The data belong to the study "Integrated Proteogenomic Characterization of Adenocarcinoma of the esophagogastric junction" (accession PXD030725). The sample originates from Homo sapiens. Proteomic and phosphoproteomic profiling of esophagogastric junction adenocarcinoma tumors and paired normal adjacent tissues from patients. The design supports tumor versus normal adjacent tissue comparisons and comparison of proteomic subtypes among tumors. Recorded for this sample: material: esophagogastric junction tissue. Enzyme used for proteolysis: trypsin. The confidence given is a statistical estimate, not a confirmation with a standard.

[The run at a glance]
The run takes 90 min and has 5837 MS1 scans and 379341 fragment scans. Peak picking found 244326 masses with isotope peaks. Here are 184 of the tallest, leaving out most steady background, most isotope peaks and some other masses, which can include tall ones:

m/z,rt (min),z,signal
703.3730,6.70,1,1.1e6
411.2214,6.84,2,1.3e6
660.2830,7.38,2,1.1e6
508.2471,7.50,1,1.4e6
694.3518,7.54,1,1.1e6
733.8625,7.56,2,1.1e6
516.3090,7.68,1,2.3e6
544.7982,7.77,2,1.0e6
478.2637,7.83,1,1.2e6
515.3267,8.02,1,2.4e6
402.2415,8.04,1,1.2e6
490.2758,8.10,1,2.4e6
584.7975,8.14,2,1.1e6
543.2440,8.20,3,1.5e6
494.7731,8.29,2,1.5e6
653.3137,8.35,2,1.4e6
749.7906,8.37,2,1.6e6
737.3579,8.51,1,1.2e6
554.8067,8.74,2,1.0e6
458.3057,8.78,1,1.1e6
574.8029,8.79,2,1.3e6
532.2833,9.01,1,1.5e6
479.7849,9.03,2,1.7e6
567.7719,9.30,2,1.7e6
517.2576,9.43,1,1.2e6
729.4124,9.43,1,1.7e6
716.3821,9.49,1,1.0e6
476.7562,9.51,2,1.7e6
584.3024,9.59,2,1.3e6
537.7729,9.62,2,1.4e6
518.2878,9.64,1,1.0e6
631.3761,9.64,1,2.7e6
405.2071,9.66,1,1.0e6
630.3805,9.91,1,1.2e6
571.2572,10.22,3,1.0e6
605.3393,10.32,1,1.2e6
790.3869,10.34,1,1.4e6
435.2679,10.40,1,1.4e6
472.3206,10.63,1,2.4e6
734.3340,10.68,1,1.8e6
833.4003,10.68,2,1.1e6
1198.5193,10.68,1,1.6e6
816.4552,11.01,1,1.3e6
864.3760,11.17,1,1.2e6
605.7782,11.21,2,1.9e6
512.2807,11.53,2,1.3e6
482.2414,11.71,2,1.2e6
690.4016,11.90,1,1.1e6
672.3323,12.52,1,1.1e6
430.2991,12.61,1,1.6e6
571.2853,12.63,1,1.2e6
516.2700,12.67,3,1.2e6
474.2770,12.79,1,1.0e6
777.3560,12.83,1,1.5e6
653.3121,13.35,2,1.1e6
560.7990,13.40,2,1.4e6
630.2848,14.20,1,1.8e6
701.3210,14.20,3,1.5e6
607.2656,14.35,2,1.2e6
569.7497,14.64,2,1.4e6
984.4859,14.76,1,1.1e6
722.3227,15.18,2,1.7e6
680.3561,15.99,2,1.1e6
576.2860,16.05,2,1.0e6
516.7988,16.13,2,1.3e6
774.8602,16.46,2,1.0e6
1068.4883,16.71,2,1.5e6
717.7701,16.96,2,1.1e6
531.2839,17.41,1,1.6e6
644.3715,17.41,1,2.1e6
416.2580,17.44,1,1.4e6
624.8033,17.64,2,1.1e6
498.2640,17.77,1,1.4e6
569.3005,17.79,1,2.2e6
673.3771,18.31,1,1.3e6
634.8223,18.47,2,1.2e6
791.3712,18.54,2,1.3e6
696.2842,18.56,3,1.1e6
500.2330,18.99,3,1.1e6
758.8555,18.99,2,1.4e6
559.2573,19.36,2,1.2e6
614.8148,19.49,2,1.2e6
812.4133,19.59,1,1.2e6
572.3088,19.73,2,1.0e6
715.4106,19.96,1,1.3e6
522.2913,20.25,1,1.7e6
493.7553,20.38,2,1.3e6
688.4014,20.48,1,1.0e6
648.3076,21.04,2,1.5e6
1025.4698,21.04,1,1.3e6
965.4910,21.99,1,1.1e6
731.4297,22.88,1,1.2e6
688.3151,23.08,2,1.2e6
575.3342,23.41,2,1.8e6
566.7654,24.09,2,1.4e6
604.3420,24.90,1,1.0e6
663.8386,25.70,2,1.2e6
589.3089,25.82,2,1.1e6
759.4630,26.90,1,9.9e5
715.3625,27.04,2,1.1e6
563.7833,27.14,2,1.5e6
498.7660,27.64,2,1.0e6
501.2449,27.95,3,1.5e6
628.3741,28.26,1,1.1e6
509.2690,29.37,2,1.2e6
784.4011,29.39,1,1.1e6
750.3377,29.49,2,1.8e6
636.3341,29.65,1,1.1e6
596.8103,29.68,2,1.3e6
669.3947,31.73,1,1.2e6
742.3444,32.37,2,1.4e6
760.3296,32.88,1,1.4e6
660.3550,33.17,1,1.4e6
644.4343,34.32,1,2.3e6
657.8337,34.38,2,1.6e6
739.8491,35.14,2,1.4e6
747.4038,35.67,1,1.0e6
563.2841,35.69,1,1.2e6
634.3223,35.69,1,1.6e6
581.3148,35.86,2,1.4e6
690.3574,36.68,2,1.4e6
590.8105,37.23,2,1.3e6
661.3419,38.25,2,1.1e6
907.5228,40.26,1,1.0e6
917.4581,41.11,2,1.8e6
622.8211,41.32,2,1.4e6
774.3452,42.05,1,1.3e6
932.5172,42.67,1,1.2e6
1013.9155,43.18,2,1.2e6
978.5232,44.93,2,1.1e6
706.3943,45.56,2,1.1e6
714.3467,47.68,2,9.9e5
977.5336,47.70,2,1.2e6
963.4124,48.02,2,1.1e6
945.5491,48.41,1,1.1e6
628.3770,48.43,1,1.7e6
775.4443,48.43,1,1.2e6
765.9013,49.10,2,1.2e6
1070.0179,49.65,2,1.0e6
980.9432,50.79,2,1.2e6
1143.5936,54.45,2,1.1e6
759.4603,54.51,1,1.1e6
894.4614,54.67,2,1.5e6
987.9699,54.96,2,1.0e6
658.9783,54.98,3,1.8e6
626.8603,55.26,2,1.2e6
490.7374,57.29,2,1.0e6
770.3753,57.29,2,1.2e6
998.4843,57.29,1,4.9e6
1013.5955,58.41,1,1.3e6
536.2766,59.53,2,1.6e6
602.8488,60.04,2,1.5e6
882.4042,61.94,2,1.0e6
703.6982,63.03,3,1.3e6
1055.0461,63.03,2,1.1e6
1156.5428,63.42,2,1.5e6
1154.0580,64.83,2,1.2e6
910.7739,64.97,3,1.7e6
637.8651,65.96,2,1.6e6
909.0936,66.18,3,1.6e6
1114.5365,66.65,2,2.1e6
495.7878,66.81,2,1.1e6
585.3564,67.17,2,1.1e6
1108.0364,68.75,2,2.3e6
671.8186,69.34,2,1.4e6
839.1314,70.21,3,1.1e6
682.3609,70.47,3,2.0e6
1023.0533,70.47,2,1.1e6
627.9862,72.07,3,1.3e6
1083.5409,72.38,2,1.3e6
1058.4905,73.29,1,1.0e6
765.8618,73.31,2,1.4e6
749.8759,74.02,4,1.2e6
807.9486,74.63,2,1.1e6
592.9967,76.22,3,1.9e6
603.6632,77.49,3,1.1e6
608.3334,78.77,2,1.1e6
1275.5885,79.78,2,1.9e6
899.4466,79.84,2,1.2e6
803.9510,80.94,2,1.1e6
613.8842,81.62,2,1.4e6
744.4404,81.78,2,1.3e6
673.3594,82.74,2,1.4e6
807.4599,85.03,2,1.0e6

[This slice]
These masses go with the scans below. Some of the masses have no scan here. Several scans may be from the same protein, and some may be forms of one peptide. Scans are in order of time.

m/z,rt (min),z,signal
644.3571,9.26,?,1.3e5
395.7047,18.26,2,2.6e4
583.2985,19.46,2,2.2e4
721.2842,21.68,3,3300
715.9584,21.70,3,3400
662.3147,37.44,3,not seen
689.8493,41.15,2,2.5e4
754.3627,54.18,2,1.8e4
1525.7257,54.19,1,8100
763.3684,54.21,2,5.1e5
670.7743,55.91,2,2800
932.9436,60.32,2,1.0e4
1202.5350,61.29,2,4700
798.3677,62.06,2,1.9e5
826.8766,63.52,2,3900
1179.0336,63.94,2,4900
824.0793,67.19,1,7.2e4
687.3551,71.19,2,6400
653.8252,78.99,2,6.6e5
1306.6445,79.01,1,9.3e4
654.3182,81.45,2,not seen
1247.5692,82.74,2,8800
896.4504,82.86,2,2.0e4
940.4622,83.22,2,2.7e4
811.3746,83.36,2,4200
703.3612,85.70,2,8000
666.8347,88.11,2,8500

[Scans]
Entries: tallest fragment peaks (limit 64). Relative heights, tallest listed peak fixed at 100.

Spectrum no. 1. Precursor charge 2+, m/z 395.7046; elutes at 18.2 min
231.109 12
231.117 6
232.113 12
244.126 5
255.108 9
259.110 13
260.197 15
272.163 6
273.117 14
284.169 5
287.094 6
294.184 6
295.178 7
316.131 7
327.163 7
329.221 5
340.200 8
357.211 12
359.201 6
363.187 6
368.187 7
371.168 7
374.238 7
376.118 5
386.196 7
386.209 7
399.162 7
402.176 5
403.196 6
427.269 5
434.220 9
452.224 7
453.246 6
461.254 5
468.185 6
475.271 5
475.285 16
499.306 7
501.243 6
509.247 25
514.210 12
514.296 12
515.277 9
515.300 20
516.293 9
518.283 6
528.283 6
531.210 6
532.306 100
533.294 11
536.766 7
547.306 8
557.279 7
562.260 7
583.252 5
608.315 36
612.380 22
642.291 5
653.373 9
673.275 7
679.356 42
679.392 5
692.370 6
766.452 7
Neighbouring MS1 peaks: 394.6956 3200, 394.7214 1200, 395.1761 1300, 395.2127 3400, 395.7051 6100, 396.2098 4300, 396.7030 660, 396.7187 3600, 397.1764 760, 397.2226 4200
Peptide call: [Glu->pyro-Glu]-EFGTNIK, 0.45; else something else, 0.55
From: Endoplasmin (HSP90B1, P14625) (or a close relative), if the peptide is right
Annotation: 260.197 (y2), 374.238 (y3), 475.285 (y4), 532.306 (y5), 259.110 (b2), 316.131 (b3), 531.210 (b5), 357.211 (y3-NH3), 514.296 (y5-H2O), 515.277 (y5-NH3), 399.162 (b4-H2O), 231.109 (a2), 255.108 (internal GTN-H2O), 273.117 (internal GTN)

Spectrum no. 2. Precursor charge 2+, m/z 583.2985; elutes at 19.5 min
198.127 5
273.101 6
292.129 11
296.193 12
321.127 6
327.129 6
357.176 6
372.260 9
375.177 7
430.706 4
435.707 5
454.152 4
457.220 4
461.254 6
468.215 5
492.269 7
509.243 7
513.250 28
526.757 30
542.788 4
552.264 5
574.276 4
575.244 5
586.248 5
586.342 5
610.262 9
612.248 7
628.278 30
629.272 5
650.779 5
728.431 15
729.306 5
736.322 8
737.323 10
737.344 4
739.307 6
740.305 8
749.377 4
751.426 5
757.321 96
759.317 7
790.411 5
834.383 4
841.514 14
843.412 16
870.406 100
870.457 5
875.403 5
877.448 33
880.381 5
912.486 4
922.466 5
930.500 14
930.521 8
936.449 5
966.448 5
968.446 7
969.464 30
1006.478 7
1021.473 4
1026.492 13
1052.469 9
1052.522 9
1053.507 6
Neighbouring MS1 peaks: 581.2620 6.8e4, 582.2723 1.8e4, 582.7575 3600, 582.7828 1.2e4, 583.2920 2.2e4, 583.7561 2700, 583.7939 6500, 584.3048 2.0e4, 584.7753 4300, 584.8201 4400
Peptide call: [Delta:H(2)C(2)]-LGVIEDHSNR, 0.75; else something else, 0.25
From: Endoplasmin (HSP90B1, P14625) (or a close relative), if the peptide is right
Annotation: 513.250 (y4), 628.278 (y5), 757.321 (y6), 870.406 (y7), 435.707 (y7 2+), 969.464 (y8), 1026.492 (y9), 296.193 (b3), 790.411 (b7), 877.448 (b8), 610.262 (y5-H2O), 739.307 (y6-H2O), 740.305 (y6-NH3)

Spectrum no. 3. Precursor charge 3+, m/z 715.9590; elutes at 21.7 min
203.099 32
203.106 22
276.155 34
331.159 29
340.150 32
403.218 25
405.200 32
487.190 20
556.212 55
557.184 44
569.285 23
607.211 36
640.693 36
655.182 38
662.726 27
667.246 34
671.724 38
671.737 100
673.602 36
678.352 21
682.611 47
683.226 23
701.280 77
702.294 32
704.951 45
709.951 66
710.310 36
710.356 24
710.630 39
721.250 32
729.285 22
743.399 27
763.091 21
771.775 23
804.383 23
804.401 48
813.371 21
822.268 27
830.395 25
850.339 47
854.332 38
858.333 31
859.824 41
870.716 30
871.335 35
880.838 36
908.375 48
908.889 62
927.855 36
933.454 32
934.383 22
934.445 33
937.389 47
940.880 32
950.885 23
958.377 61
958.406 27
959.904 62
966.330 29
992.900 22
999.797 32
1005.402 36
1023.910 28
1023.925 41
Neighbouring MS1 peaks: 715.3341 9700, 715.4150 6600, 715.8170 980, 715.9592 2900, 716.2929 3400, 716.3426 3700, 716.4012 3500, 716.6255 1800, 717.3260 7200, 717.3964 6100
Peptide call: TETVEEPMEEEEAAKEEK and a calcium ion in place of two protons (+37.947 Da), position not fixed by the fragments, 0.40; else something else, 0.60
From: Endoplasmin (HSP90B1, P14625), if the peptide is right
Annotation: 276.155 (y2), 405.200 (y3), 203.106 (y3 2+), 804.401 (y7), 933.454 (y8), 710.310 (y12 2+), 858.333 (y14 2+), 958.406 (y16 2+), 871.335 (b15 2+), 709.951 (prec-H2O 3+)

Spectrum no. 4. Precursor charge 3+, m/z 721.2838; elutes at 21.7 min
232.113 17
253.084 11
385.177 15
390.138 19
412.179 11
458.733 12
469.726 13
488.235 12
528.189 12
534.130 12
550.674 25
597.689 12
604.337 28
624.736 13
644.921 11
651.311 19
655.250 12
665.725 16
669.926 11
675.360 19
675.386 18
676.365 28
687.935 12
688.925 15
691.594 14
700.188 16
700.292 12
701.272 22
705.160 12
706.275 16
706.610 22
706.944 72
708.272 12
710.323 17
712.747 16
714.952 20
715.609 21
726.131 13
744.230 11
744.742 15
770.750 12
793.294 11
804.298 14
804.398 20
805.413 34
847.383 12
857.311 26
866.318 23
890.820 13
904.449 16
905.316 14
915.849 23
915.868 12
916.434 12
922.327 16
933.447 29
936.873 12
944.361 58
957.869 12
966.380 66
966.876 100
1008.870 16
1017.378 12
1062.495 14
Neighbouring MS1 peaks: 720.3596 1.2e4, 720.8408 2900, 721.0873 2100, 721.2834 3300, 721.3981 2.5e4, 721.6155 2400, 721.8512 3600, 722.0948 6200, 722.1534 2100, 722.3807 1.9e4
Peptide call: TETVEEPM[Oxidation]EEEEAAKEEK plus a calcium ion in place of two protons (+37.947 Da), site not determined, 0.40; else something else, 0.60
From: Endoplasmin (HSP90B1, P14625), if the peptide is right
Annotation: 604.337 (y5), 675.360 (y6), 804.398 (y7), 933.447 (y8), 1062.495 (y9), 866.318 (y14 2+), 915.868 (y15 2+), 966.380 (y16 2+), 916.434 (y8-NH3), 857.311 (y14-H2O 2+), 957.869 (y16-NH3 2+), 715.609 (prec-NH3 3+), 966.876 (y16 2+ M+1)

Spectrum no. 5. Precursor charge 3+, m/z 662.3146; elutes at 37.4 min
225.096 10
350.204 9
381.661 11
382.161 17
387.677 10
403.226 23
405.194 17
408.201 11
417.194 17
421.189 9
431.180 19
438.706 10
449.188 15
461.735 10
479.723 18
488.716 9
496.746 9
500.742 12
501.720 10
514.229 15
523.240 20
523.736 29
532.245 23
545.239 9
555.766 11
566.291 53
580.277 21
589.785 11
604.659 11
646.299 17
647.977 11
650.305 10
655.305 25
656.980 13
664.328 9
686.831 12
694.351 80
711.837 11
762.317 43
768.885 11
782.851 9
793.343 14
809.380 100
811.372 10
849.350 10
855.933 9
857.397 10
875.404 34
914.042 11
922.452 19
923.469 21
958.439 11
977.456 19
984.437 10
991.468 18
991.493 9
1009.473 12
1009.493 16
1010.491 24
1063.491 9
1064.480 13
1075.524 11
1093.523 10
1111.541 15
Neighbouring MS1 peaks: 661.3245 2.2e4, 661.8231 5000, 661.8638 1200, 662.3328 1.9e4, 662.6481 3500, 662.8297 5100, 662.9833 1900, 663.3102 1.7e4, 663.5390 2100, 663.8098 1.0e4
Peptide call: SSHHPTDITSLDQYVER, 0.99
From: Endoplasmin (HSP90B1, P14625)
Annotation: 403.226 (y3), 566.291 (y4), 694.351 (y5), 809.380 (y6), 405.194 (y6 2+), 922.452 (y7), 461.735 (y7 2+), 1009.493 (y8), 555.766 (y9 2+), 768.885 (y13 2+), 449.188 (b4), 225.096 (b4 2+), 762.317 (b7), 381.661 (b7 2+), 875.404 (b8), 1063.491 (b10), 532.245 (b10 2+), 646.299 (b12 2+), 991.493 (y8-H2O), 496.746 (y8-NH3 2+), 1093.523 (y9-NH3), 711.837 (y12-NH3 2+), 431.180 (b4-H2O), 857.397 (b8-H2O), 958.439 (b9-H2O), 479.723 (b9-H2O 2+), 523.240 (b10-H2O 2+), 782.851 (b14-H2O 2+)

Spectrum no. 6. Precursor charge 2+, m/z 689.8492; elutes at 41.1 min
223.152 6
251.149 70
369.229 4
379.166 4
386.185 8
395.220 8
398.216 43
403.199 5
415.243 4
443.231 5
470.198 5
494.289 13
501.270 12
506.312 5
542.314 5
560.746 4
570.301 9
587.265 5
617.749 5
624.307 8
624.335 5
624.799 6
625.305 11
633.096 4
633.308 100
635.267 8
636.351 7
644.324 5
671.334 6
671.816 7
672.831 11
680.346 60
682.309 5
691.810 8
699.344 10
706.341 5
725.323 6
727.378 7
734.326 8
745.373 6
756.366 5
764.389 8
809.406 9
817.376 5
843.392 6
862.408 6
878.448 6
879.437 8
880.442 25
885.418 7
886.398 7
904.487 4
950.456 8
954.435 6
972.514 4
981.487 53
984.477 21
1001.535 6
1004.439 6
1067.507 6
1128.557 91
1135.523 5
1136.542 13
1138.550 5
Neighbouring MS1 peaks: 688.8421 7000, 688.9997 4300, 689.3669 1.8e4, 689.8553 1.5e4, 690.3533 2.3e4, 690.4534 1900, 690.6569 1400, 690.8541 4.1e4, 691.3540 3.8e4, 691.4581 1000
Peptide call: IHFTAEGEVTFK, 0.99
From: Endoplasmin (HSP90B1, P14625) (or a close relative)
Annotation: 494.289 (y4), 809.406 (y7), 880.442 (y8), 981.487 (y9), 1128.557 (y10), 633.308 (y11 2+), 251.149 (b2), 398.216 (b3), 570.301 (b5), 699.344 (b6), 756.366 (b7), 885.418 (b8), 984.477 (b9), 624.307 (y11-H2O 2+), 624.799 (y11-NH3 2+), 1067.507 (b10-H2O), 223.152 (a2), 386.185 (internal HFT)

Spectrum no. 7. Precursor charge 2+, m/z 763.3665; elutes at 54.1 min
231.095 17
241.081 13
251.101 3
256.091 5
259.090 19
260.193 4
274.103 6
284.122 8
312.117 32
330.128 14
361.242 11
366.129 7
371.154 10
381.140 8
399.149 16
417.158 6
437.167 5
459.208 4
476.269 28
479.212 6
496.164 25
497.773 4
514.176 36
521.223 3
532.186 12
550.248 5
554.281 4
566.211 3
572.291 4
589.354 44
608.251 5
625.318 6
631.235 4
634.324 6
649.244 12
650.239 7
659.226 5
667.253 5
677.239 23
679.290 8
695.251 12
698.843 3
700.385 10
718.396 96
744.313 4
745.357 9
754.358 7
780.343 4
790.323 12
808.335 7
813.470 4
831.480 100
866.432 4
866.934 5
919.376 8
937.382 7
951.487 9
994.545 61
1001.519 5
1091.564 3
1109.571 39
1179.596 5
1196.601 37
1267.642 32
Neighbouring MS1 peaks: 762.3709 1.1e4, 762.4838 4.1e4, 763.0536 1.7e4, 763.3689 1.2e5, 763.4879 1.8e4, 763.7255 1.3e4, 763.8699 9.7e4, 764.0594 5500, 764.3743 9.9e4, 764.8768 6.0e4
Peptide call: EEASDYLELDTIK, 0.99
From: Endoplasmin (HSP90B1, P14625)
Annotation: 260.193 (y2), 361.242 (y3), 476.269 (y4), 589.354 (y5), 718.396 (y6), 831.480 (y7), 994.545 (y8), 497.773 (y8 2+), 1109.571 (y9), 1196.601 (y10), 1267.642 (y11), 634.324 (y11 2+), 698.843 (y12 2+), 259.090 (b2), 330.128 (b3), 417.158 (b4), 532.186 (b5), 695.251 (b6), 808.335 (b7), 937.382 (b8), 700.385 (y6-H2O), 813.470 (y7-H2O), 1091.564 (y9-H2O), 625.318 (y11-H2O 2+), 241.081 (b2-H2O), 312.117 (b3-H2O), 399.149 (b4-H2O), 514.176 (b5-H2O), 677.239 (b6-H2O), 790.323 (b7-H2O), 919.376 (b8-H2O), 231.095 (a2), 667.253 (a6), 780.343 (a7), 754.358 (prec-H2O 2+), 256.091 (internal ASD-H2O), 274.103 (internal ASD), 366.129 (internal SDY), 437.167 (internal ASDY), 459.208 (internal ELDT), 479.212 (internal SDYL), 521.223 (internal DYLE)

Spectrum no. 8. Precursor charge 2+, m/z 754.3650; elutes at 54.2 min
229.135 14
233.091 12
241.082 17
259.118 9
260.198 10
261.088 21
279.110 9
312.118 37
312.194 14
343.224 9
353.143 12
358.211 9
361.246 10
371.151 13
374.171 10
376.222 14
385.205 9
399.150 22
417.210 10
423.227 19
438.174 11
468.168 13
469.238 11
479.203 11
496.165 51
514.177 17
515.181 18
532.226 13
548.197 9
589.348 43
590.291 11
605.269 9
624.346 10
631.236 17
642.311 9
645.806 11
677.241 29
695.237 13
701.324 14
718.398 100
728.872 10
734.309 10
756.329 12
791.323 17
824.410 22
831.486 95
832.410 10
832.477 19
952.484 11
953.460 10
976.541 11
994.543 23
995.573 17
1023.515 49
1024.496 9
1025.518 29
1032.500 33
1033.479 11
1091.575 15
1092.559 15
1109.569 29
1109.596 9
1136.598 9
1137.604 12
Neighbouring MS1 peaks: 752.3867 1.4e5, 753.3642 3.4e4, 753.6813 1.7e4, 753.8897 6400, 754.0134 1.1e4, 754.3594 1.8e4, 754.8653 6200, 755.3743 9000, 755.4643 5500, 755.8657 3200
Against scan 7, this peptide measures about 18.00 Da lighter. Recurring here: scan 7's y2, y3, y6, y7, y8 and y9. Shifted by that mass: scan 7's b2 to 241.082, b3 to 312.118, b4 to 399.150, b5 to 514.177, b6 to 677.241.
Peptide call: [Glu->pyro-Glu]-EEASDYLELDTIK, 0.75; else something else, 0.25
From: Endoplasmin (HSP90B1, P14625), if the peptide is right
Annotation: 260.198 (y2), 361.246 (y3), 718.398 (y6), 831.486 (y7), 994.543 (y8), 1109.569 (y9), 241.082 (b2), 312.118 (b3), 399.150 (b4), 514.177 (b5), 677.241 (b6), 976.541 (y8-H2O), 590.291 (y10-NH3 2+), 496.165 (b5-H2O)

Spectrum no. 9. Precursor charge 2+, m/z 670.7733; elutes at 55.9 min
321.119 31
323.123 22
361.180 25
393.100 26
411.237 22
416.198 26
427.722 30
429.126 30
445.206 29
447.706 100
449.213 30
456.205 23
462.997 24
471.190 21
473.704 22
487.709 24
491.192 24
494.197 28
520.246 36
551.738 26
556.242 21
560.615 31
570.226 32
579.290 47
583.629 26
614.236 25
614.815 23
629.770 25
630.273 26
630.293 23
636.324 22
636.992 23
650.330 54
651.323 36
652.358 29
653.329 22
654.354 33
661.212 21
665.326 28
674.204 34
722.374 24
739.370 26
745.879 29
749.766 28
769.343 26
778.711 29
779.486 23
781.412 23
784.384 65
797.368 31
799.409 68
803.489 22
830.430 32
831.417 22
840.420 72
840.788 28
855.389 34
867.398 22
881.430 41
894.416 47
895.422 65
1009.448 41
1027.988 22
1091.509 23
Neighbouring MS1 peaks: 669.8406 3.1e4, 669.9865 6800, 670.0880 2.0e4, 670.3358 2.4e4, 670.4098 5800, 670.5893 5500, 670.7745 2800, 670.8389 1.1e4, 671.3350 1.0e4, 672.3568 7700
Peptide call: ESDDPM[Oxidation]AYIHF, 0.98
From: Endoplasmin (HSP90B1, P14625)
Annotation: 579.290 (y4), 650.330 (y5), 797.368 (y6), 894.416 (y7), 447.706 (y7 2+), 1009.448 (y8), 429.126 (b4-H2O)

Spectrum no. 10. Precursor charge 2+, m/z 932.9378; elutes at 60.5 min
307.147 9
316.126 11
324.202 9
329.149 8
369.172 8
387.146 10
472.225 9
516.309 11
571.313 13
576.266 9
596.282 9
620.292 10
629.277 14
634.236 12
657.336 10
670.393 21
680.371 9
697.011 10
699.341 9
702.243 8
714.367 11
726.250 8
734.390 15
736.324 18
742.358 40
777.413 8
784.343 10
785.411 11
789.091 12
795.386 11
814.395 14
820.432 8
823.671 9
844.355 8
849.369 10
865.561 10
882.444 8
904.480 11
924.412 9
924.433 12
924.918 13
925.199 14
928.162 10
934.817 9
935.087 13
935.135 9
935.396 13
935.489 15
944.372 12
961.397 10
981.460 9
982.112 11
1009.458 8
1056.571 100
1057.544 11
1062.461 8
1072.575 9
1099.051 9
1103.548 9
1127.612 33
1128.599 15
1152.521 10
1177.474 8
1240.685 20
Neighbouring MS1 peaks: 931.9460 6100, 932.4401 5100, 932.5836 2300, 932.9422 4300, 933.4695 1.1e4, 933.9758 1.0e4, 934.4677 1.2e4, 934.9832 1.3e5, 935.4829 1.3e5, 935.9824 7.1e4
Peptide call: IWESDSNEFSVIADPR, 0.60; else something else, 0.40
From: Endoplasmin (HSP90B1, P14625), if the peptide is right
Annotation: 571.313 (y5), 670.393 (y6), 904.480 (y8), 961.397 (b8), 944.372 (b8-NH3), 1177.474 (b10-H2O), 924.433 (prec-NH3 2+)

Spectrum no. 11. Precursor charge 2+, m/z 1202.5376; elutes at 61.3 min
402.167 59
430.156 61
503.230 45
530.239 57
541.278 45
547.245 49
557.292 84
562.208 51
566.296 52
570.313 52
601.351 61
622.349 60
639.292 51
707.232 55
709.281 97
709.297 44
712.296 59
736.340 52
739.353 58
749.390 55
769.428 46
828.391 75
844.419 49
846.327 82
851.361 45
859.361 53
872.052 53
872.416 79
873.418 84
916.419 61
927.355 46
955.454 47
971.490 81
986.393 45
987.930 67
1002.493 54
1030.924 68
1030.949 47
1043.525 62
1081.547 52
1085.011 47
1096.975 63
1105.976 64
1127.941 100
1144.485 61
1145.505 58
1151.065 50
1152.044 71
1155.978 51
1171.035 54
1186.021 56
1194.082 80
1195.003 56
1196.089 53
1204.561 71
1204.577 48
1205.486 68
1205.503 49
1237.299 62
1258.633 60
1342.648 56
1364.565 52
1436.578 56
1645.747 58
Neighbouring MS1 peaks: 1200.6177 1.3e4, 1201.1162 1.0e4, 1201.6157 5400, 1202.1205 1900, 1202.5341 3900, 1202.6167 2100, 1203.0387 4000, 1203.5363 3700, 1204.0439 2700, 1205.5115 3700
Peptide call: LTESPC[Carbamidomethyl]ALVASQYGW[Dioxidation]SGNM[Oxidation]ER, 0.40; else something else, 0.60
From: Endoplasmin (HSP90B1, P14625), if the peptide is right
Annotation: 709.297 (y6), 927.355 (y7), 1645.747 (y14), 1030.949 (y18 2+), 872.416 (b8), 971.490 (b9), 873.418 (b8 M+1)

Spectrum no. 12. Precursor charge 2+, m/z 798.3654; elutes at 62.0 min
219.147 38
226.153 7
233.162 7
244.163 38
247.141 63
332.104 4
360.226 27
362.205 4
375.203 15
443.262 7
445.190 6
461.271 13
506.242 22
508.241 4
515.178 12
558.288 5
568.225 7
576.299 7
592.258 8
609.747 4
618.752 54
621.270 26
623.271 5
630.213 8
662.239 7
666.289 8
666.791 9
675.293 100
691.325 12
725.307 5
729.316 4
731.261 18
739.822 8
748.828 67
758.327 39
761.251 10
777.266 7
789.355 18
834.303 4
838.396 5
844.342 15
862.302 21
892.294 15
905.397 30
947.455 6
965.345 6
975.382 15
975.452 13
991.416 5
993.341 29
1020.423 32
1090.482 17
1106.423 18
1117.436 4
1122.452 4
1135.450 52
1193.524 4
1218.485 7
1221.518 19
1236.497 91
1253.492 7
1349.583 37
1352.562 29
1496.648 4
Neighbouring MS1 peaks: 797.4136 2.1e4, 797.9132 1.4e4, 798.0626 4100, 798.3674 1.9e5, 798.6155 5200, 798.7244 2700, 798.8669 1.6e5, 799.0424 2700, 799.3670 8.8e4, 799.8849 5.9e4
Peptide call: VFITDDFHDMMPK, 0.99
From: Endoplasmin (HSP90B1, P14625)
Annotation: 244.163 (y2), 375.203 (y3), 506.242 (y4), 621.270 (y5), 758.327 (y6), 905.397 (y7), 1020.423 (y8), 1135.450 (y9), 568.225 (y9 2+), 1236.497 (y10), 618.752 (y10 2+), 1349.583 (y11), 675.293 (y11 2+), 1496.648 (y12), 748.828 (y12 2+), 247.141 (b2), 360.226 (b3), 461.271 (b4), 576.299 (b5), 691.325 (b6), 838.396 (b7), 975.452 (b8), 1090.482 (b9), 1221.518 (b10), 1352.562 (b11), 725.307 (b12 2+), 226.153 (y2-H2O), 1117.436 (y9-H2O), 1218.485 (y10-H2O), 609.747 (y10-H2O 2+), 666.289 (y11-H2O 2+), 739.822 (y12-H2O 2+), 443.262 (b4-H2O), 558.288 (b5-H2O), 219.147 (a2), 947.455 (a8), 1193.524 (a10), 789.355 (prec-H2O 2+), 332.104 (internal TDD), 362.205 (internal FIT), 445.190 (internal ITDD), 666.791 (y11-H2O 2+ M+1)

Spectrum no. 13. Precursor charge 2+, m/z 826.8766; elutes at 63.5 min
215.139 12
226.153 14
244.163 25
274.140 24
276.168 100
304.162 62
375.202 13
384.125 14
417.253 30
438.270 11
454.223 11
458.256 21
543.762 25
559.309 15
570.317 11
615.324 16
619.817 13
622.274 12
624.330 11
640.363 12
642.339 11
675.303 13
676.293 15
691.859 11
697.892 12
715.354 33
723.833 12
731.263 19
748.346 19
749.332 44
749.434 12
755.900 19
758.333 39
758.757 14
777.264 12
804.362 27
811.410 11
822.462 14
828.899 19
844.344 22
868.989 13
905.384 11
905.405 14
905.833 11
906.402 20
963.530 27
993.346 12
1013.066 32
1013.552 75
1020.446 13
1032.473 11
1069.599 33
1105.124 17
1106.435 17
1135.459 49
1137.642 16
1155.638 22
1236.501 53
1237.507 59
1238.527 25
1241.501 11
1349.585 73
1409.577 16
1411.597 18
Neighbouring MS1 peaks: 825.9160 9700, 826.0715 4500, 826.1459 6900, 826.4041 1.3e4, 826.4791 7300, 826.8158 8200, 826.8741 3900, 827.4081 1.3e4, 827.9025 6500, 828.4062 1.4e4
Relative to scan 12, this peptide measures about 57.02 Da heavier. Recurring here: that scan's y3, y6, y7, y8, y9, y10, y11 and y11 2+. Shifted by that mass: scan 12's b2 to 304.162, b3 to 417.253, b6 to 748.346, b8 to 1032.473, b11 to 1409.577.
Peptide call: [Carbamidomethyl]-VFITDDFHDMMPK, 0.60; else something else, 0.40
From: Endoplasmin (HSP90B1, P14625), if the peptide is right
Annotation: 244.163 (y2), 375.202 (y3), 758.333 (y6), 905.405 (y7), 1020.446 (y8), 1135.459 (y9), 1236.501 (y10), 1349.585 (y11), 675.303 (y11 2+), 304.162 (b2), 417.253 (b3), 748.346 (b6), 1032.473 (b8), 1409.577 (b11), 226.153 (y2-H2O), 615.324 (b5-H2O), 276.168 (a2), 1237.507 (y10 M+1)

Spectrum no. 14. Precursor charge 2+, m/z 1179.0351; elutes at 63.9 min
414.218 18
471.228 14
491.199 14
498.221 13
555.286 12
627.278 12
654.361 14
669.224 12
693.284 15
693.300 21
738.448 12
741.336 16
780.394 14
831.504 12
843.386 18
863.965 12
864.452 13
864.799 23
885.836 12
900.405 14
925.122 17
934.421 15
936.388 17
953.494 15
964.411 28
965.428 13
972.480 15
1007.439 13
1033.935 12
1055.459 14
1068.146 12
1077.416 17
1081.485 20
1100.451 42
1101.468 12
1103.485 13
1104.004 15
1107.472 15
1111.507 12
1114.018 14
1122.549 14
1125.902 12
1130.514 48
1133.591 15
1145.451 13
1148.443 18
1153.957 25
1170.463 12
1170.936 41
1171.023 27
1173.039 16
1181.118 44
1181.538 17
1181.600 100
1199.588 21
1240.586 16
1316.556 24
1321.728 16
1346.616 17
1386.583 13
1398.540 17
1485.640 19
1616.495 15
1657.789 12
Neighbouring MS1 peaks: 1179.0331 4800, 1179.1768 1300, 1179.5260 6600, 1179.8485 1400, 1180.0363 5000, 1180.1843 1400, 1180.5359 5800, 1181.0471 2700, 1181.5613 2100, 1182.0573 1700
Peptide call: LTESPC[Carbamidomethyl]ALVASQ[Deamidated]YGWSGNMER, 0.35; else LTESPC[Carbamidomethyl]ALVASQYGWSGN[Deamidated]MER, 0.05; else something else, 0.60
From: Endoplasmin (HSP90B1, P14625), if the peptide is right
Annotation (best match): 693.300 (y6), 936.388 (y8), 1386.583 (y12), 1485.640 (y13), 1007.439 (y18 2+), 741.336 (b7-H2O), 953.494 (b9-H2O), 1240.586 (b12-H2O)

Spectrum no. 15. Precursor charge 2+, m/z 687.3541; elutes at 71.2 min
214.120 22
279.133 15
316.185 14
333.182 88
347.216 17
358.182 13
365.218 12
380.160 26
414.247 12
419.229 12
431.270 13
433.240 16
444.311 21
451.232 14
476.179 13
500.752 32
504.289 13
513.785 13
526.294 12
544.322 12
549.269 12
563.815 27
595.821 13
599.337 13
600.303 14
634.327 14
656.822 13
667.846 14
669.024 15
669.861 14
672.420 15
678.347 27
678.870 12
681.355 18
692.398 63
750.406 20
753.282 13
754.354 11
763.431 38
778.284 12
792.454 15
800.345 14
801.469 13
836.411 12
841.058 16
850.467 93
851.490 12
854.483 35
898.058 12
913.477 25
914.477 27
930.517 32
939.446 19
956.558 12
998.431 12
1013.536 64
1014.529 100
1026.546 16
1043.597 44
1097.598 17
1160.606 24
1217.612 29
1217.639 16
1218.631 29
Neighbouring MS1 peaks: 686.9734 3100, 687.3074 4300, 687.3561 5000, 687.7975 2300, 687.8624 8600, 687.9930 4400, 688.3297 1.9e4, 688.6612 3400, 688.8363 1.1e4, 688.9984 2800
Peptide call: GVGFYSAFLVADK, 0.99
From: Endoplasmin (HSP90B1, P14625)
Annotation: 333.182 (y3), 692.398 (y6), 763.431 (y7), 850.467 (y8), 1013.536 (y9), 1160.606 (y10), 1217.612 (y11), 214.120 (b3), 600.303 (y11-H2O 2+), 678.347 (prec-H2O 2+), 419.229 (internal SAFL), 431.270 (internal AFLV)

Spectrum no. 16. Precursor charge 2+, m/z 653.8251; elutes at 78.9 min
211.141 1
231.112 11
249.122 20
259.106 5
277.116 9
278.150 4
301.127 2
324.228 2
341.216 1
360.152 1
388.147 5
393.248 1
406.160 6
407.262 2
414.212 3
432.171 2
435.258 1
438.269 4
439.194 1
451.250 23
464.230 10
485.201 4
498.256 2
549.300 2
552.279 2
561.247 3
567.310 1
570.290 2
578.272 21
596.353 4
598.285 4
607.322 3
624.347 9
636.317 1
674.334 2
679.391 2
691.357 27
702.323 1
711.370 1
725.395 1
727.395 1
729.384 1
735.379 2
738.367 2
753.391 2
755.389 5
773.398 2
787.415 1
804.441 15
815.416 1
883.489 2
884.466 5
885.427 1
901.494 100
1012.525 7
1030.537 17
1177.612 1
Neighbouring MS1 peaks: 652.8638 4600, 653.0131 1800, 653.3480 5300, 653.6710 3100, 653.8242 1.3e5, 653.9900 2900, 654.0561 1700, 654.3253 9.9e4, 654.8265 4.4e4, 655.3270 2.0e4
Peptide call: EFEPLLNWMK, 0.99
From: Endoplasmin (HSP90B1, P14625)
Annotation: 278.150 (y2), 464.230 (y3), 578.272 (y4), 691.357 (y5), 804.441 (y6), 901.494 (y7), 451.250 (y7 2+), 1030.537 (y8), 1177.612 (y9), 277.116 (b2), 406.160 (b3), 729.384 (b6), 561.247 (y4-NH3), 674.334 (y5-NH3), 787.415 (y6-NH3), 884.466 (y7-NH3), 1012.525 (y8-H2O), 259.106 (b2-H2O), 388.147 (b3-H2O), 485.201 (b4-H2O), 598.285 (b5-H2O), 711.370 (b6-H2O), 249.122 (a2), 301.127 (internal NW), 324.228 (internal PLL), 341.216 (internal LLN), 414.212 (internal LNW), 432.171 (internal NWM), 438.269 (internal PLLN), 624.347 (internal PLLNW), 755.389 (internal PLLNWM)

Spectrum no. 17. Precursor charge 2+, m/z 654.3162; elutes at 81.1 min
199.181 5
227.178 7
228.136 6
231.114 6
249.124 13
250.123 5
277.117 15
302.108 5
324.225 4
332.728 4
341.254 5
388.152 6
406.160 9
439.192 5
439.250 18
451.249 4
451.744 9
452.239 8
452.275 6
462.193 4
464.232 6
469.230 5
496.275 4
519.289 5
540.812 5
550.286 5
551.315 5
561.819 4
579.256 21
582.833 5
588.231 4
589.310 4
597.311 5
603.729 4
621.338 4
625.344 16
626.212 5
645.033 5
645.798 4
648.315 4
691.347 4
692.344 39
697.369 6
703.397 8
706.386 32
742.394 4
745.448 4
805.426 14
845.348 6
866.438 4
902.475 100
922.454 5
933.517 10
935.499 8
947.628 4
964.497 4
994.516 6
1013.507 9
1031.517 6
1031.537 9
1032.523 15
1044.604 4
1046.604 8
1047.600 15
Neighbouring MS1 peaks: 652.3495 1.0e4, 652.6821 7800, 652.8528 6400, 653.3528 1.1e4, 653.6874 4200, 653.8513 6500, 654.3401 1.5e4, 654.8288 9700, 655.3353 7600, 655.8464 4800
Compared with scan 16, this peptide measures about 0.98 Da heavier. Recurring here: that scan's b2, b3 and y3. Moved by the same mass, divided by the ion's charge: that scan's y4 to 579.256, y5 to 692.344, y6 to 805.426, y7 to 902.475, y7 2+ to 451.744.
Peptide call: EFEPLLN[Deamidated]WMK, 0.99
From: Endoplasmin (HSP90B1, P14625)
Annotation: 464.232 (y3), 579.256 (y4), 692.344 (y5), 805.426 (y6), 902.475 (y7), 451.744 (y7 2+), 1031.517 (y8), 277.117 (b2), 406.160 (b3), 1013.507 (y8-H2O), 388.152 (b3-H2O), 249.124 (a2), 645.798 (prec-NH3 2+), 324.225 (internal PLL)

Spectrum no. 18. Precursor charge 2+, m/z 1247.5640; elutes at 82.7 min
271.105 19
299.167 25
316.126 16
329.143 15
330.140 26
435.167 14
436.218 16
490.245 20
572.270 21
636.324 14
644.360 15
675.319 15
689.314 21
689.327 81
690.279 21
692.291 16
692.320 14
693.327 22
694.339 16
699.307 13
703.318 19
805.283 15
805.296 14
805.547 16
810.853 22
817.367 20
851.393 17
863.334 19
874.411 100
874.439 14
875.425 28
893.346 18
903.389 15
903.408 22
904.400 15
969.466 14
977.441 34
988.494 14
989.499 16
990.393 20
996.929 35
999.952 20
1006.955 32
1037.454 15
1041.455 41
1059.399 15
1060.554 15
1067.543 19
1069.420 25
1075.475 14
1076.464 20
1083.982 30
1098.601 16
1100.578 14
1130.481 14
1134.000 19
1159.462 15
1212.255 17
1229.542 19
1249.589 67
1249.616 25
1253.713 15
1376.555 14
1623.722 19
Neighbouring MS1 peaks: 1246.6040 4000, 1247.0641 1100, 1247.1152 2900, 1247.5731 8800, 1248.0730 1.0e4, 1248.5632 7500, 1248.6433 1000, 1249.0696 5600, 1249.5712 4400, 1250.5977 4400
Peptide call: MTEAQEDGQSTSELIGQFGVGFY, 0.85; else something else, 0.15
From: Endoplasmin (HSP90B1, P14625)
Annotation: 329.143 (y2), 689.327 (y6), 874.411 (y8), 1100.578 (y10), 690.279 (b6), 805.296 (b7), 990.393 (b9), 1059.399 (b10-H2O)

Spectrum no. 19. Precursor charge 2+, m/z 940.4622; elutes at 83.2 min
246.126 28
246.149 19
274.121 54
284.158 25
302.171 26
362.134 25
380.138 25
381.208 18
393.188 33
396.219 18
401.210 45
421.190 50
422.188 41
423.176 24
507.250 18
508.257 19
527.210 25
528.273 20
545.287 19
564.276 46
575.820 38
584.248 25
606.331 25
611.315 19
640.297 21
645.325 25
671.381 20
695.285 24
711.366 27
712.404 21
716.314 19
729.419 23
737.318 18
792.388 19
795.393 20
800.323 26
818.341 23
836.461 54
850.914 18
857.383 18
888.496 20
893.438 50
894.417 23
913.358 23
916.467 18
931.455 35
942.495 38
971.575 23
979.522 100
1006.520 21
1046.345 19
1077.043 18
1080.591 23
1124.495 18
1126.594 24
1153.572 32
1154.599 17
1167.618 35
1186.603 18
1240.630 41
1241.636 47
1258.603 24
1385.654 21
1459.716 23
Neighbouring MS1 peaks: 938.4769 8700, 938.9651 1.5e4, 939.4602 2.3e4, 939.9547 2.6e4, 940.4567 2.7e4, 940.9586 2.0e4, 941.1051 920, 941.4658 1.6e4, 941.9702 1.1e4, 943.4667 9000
Peptide call: YSQ[Deamidated]FINFPIYVWSSK, 0.95
From: Endoplasmin (HSP90B1, P14625)
Annotation: 507.250 (y4), 606.331 (y5), 979.522 (y8), 1126.594 (y9), 1240.630 (y10), 380.138 (b3), 527.210 (b4), 640.297 (b5), 362.134 (b3-H2O), 737.318 (b6-NH3), 931.455 (prec-H2O 2+), 1241.636 (y10 M+1)

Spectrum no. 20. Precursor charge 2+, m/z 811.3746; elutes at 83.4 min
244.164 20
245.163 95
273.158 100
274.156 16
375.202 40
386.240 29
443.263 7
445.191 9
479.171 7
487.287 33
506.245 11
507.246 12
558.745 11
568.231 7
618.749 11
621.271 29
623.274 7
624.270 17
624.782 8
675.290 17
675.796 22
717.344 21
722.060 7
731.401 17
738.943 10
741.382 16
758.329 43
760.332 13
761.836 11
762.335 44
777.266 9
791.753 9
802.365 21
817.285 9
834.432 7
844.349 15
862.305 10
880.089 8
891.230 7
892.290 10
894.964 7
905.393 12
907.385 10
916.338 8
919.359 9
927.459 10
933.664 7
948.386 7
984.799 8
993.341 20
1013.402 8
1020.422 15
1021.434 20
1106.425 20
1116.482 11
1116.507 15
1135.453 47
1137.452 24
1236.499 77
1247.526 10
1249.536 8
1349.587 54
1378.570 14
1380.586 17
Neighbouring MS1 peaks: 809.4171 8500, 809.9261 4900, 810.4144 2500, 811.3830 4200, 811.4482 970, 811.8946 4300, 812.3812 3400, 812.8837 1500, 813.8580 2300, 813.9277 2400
Peptide call: [Delta:H(2)C(2)]-VFITDDFHDMMPK, 0.30; else something else, 0.70
From: Endoplasmin (HSP90B1, P14625), if the peptide is right
Annotation: 244.164 (y2), 375.202 (y3), 506.245 (y4), 621.271 (y5), 758.329 (y6), 905.393 (y7), 1020.422 (y8), 1135.453 (y9), 568.231 (y9 2+), 1236.499 (y10), 618.749 (y10 2+), 1349.587 (y11), 675.290 (y11 2+), 273.158 (b2), 386.240 (b3), 487.287 (b4), 717.344 (b6), 1116.507 (b9), 558.745 (b9 2+), 1247.526 (b10), 624.270 (b10 2+), 1378.570 (b11), 245.163 (a2), 802.365 (prec-H2O 2+), 445.191 (internal ITDD), 479.171 (internal TDDF), 675.796 (y11 2+ M+1)

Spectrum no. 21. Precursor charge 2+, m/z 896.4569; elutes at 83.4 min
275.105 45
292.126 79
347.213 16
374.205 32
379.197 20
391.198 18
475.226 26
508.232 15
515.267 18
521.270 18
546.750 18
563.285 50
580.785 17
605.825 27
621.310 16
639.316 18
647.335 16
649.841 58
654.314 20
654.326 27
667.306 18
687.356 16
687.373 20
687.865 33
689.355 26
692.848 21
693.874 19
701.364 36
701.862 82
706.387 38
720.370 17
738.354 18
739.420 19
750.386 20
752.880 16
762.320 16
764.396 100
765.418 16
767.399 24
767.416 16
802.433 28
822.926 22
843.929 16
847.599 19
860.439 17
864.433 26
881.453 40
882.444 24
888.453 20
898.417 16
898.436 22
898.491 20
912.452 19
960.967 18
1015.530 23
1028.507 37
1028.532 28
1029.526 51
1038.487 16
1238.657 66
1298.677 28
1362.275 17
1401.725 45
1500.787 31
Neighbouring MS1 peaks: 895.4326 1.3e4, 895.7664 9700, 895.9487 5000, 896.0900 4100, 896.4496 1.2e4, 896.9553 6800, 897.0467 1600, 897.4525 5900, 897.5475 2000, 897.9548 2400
Peptide call: KYSQFINFPIYVWS, 0.99
From: Endoplasmin (HSP90B1, P14625)
Annotation: 292.126 (y2), 391.198 (y3), 764.396 (y6), 379.197 (b3), 654.326 (b5), 767.416 (b6), 881.453 (b7), 1028.532 (b8), 563.285 (b9 2+), 1238.657 (b10), 1401.725 (b11), 701.364 (b11 2+), 1500.787 (b12), 843.929 (b13 2+), 750.386 (b6-NH3), 864.433 (b7-NH3), 692.848 (b11-NH3 2+), 374.205 (internal PIY)

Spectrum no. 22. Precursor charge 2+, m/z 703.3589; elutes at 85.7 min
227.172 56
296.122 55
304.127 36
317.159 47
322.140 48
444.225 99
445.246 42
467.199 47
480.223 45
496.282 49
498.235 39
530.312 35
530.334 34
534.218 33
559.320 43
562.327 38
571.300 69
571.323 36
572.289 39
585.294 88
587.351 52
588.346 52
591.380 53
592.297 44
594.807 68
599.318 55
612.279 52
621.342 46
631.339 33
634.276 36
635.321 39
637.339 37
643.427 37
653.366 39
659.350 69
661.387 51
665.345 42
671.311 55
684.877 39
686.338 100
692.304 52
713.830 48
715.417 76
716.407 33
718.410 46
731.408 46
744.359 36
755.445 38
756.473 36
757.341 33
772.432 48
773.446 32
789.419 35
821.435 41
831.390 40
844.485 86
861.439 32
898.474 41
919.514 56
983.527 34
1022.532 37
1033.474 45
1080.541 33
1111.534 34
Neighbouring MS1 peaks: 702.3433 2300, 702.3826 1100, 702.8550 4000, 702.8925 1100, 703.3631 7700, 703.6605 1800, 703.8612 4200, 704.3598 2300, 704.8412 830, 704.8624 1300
Peptide call: LIGQFGVGFYSAF, 0.45; else IIGQFGVGFYSAF, 0.15; else something else, 0.40
From: Endoplasmin (HSP90B1, P14625) (or a close relative), if the peptide is right
Annotation (best match): 634.276 (y5), 227.172 (b2), 559.320 (b5), 715.417 (b7), 772.432 (b8), 919.514 (b9), 599.318 (b6-NH3)

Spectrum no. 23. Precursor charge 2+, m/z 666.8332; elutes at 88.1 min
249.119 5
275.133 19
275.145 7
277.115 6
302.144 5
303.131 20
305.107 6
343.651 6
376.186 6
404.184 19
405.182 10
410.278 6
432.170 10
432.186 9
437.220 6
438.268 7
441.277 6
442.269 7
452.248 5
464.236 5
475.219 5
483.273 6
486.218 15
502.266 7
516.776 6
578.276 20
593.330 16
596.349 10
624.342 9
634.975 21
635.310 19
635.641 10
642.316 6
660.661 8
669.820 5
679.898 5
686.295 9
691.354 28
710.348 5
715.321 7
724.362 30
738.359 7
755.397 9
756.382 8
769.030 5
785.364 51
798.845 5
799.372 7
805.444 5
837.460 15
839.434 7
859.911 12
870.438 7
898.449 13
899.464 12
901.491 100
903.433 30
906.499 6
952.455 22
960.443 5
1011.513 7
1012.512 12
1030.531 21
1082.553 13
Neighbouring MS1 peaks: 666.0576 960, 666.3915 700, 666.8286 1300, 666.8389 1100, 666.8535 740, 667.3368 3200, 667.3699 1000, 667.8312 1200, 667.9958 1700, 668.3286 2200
Relative to scan 16, this peptide measures about 26.02 Da heavier. Shared peaks include scan 16's y3, y4, y5, y7 and y8. Moved by the same mass: that scan's b2 to 303.131, b3 to 432.170, b6 to 755.397.
Peptide call: [Delta:H(2)C(2)]-EFEPLLNWMK, 0.85; else something else, 0.15
From: Endoplasmin (HSP90B1, P14625)
Annotation: 464.236 (y3), 578.276 (y4), 691.354 (y5), 901.491 (y7), 1030.531 (y8), 303.131 (b2), 432.170 (b3), 642.316 (b5), 755.397 (b6), 1012.512 (y8-H2O), 275.133 (a2), 404.184 (a3), 438.268 (internal PLLN), 624.342 (internal PLLNW)

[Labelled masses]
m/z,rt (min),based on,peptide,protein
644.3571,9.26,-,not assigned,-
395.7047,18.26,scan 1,[Glu->pyro-Glu]-EFGTNIK (only a guess),"HSP90B1 (or a close relative), if the peptide is right"
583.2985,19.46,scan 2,[Delta:H(2)C(2)]-LGVIEDHSNR (uncertain),"HSP90B1 (or a close relative), if the peptide is right"
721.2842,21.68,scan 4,"TETVEEPM[Oxidation]EEEEAAKEEK, carrying a calcium ion in place of two protons (+37.947 Da) at an undetermined site (only a guess)","HSP90B1, if the peptide is right"
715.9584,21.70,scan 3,"TETVEEPMEEEEAAKEEK, carrying a calcium ion in place of two protons (+37.947 Da) at an undetermined site (only a guess)","HSP90B1, if the peptide is right"
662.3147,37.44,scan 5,SSHHPTDITSLDQYVER,HSP90B1
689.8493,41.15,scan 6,IHFTAEGEVTFK,HSP90B1 (or a close relative)
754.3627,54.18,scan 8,[Glu->pyro-Glu]-EEASDYLELDTIK (uncertain),"HSP90B1, if the peptide is right"
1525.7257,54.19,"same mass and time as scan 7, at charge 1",EEASDYLELDTIK,HSP90B1
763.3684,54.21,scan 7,EEASDYLELDTIK,HSP90B1
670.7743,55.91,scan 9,ESDDPM[Oxidation]AYIHF,HSP90B1
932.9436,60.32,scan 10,IWESDSNEFSVIADPR (uncertain),"HSP90B1, if the peptide is right"
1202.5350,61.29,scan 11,LTESPC[Carbamidomethyl]ALVASQYGW[Dioxidation]SGNM[Oxidation]ER (only a guess),"HSP90B1, if the peptide is right"
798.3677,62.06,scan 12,VFITDDFHDMMPK,HSP90B1
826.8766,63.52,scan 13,[Carbamidomethyl]-VFITDDFHDMMPK (uncertain),"HSP90B1, if the peptide is right"
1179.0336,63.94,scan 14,LTESPC[Carbamidomethyl]ALVASQ[Deamidated]YGWSGNMER (only a guess),"HSP90B1, if the peptide is right"
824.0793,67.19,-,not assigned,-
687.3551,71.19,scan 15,GVGFYSAFLVADK,HSP90B1
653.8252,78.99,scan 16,EFEPLLNWMK,HSP90B1
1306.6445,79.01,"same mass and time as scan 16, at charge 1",EFEPLLNWMK,HSP90B1
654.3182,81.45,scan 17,EFEPLLN[Deamidated]WMK,HSP90B1
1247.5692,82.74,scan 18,MTEAQEDGQSTSELIGQFGVGFY,HSP90B1
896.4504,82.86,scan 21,KYSQFINFPIYVWS,HSP90B1
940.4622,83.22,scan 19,YSQ[Deamidated]FINFPIYVWSSK,HSP90B1
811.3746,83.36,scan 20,[Delta:H(2)C(2)]-VFITDDFHDMMPK (only a guess),"HSP90B1, if the peptide is right"
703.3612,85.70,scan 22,LIGQFGVGFYSAF (only a guess),"HSP90B1 (or a close relative), if the peptide is right"
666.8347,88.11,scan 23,[Delta:H(2)C(2)]-EFEPLLNWMK,HSP90B1

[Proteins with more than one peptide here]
- Scans 5, 6, 7, 9, 12, 15, 16, 17, 18, 19, 21 and 23: 10 peptides of Endoplasmin (HSP90B1, P14625). These scans cover residues 178-208, 253-265, 270-285, 365-384, 416-428, 514-530 and 614-623 of its 803 residues. 1 of the peptides could also come from a close relative. Scans 1, 2, 3, 4, 8, 10, 11, 13, 14, 20 and 22 may belong here too.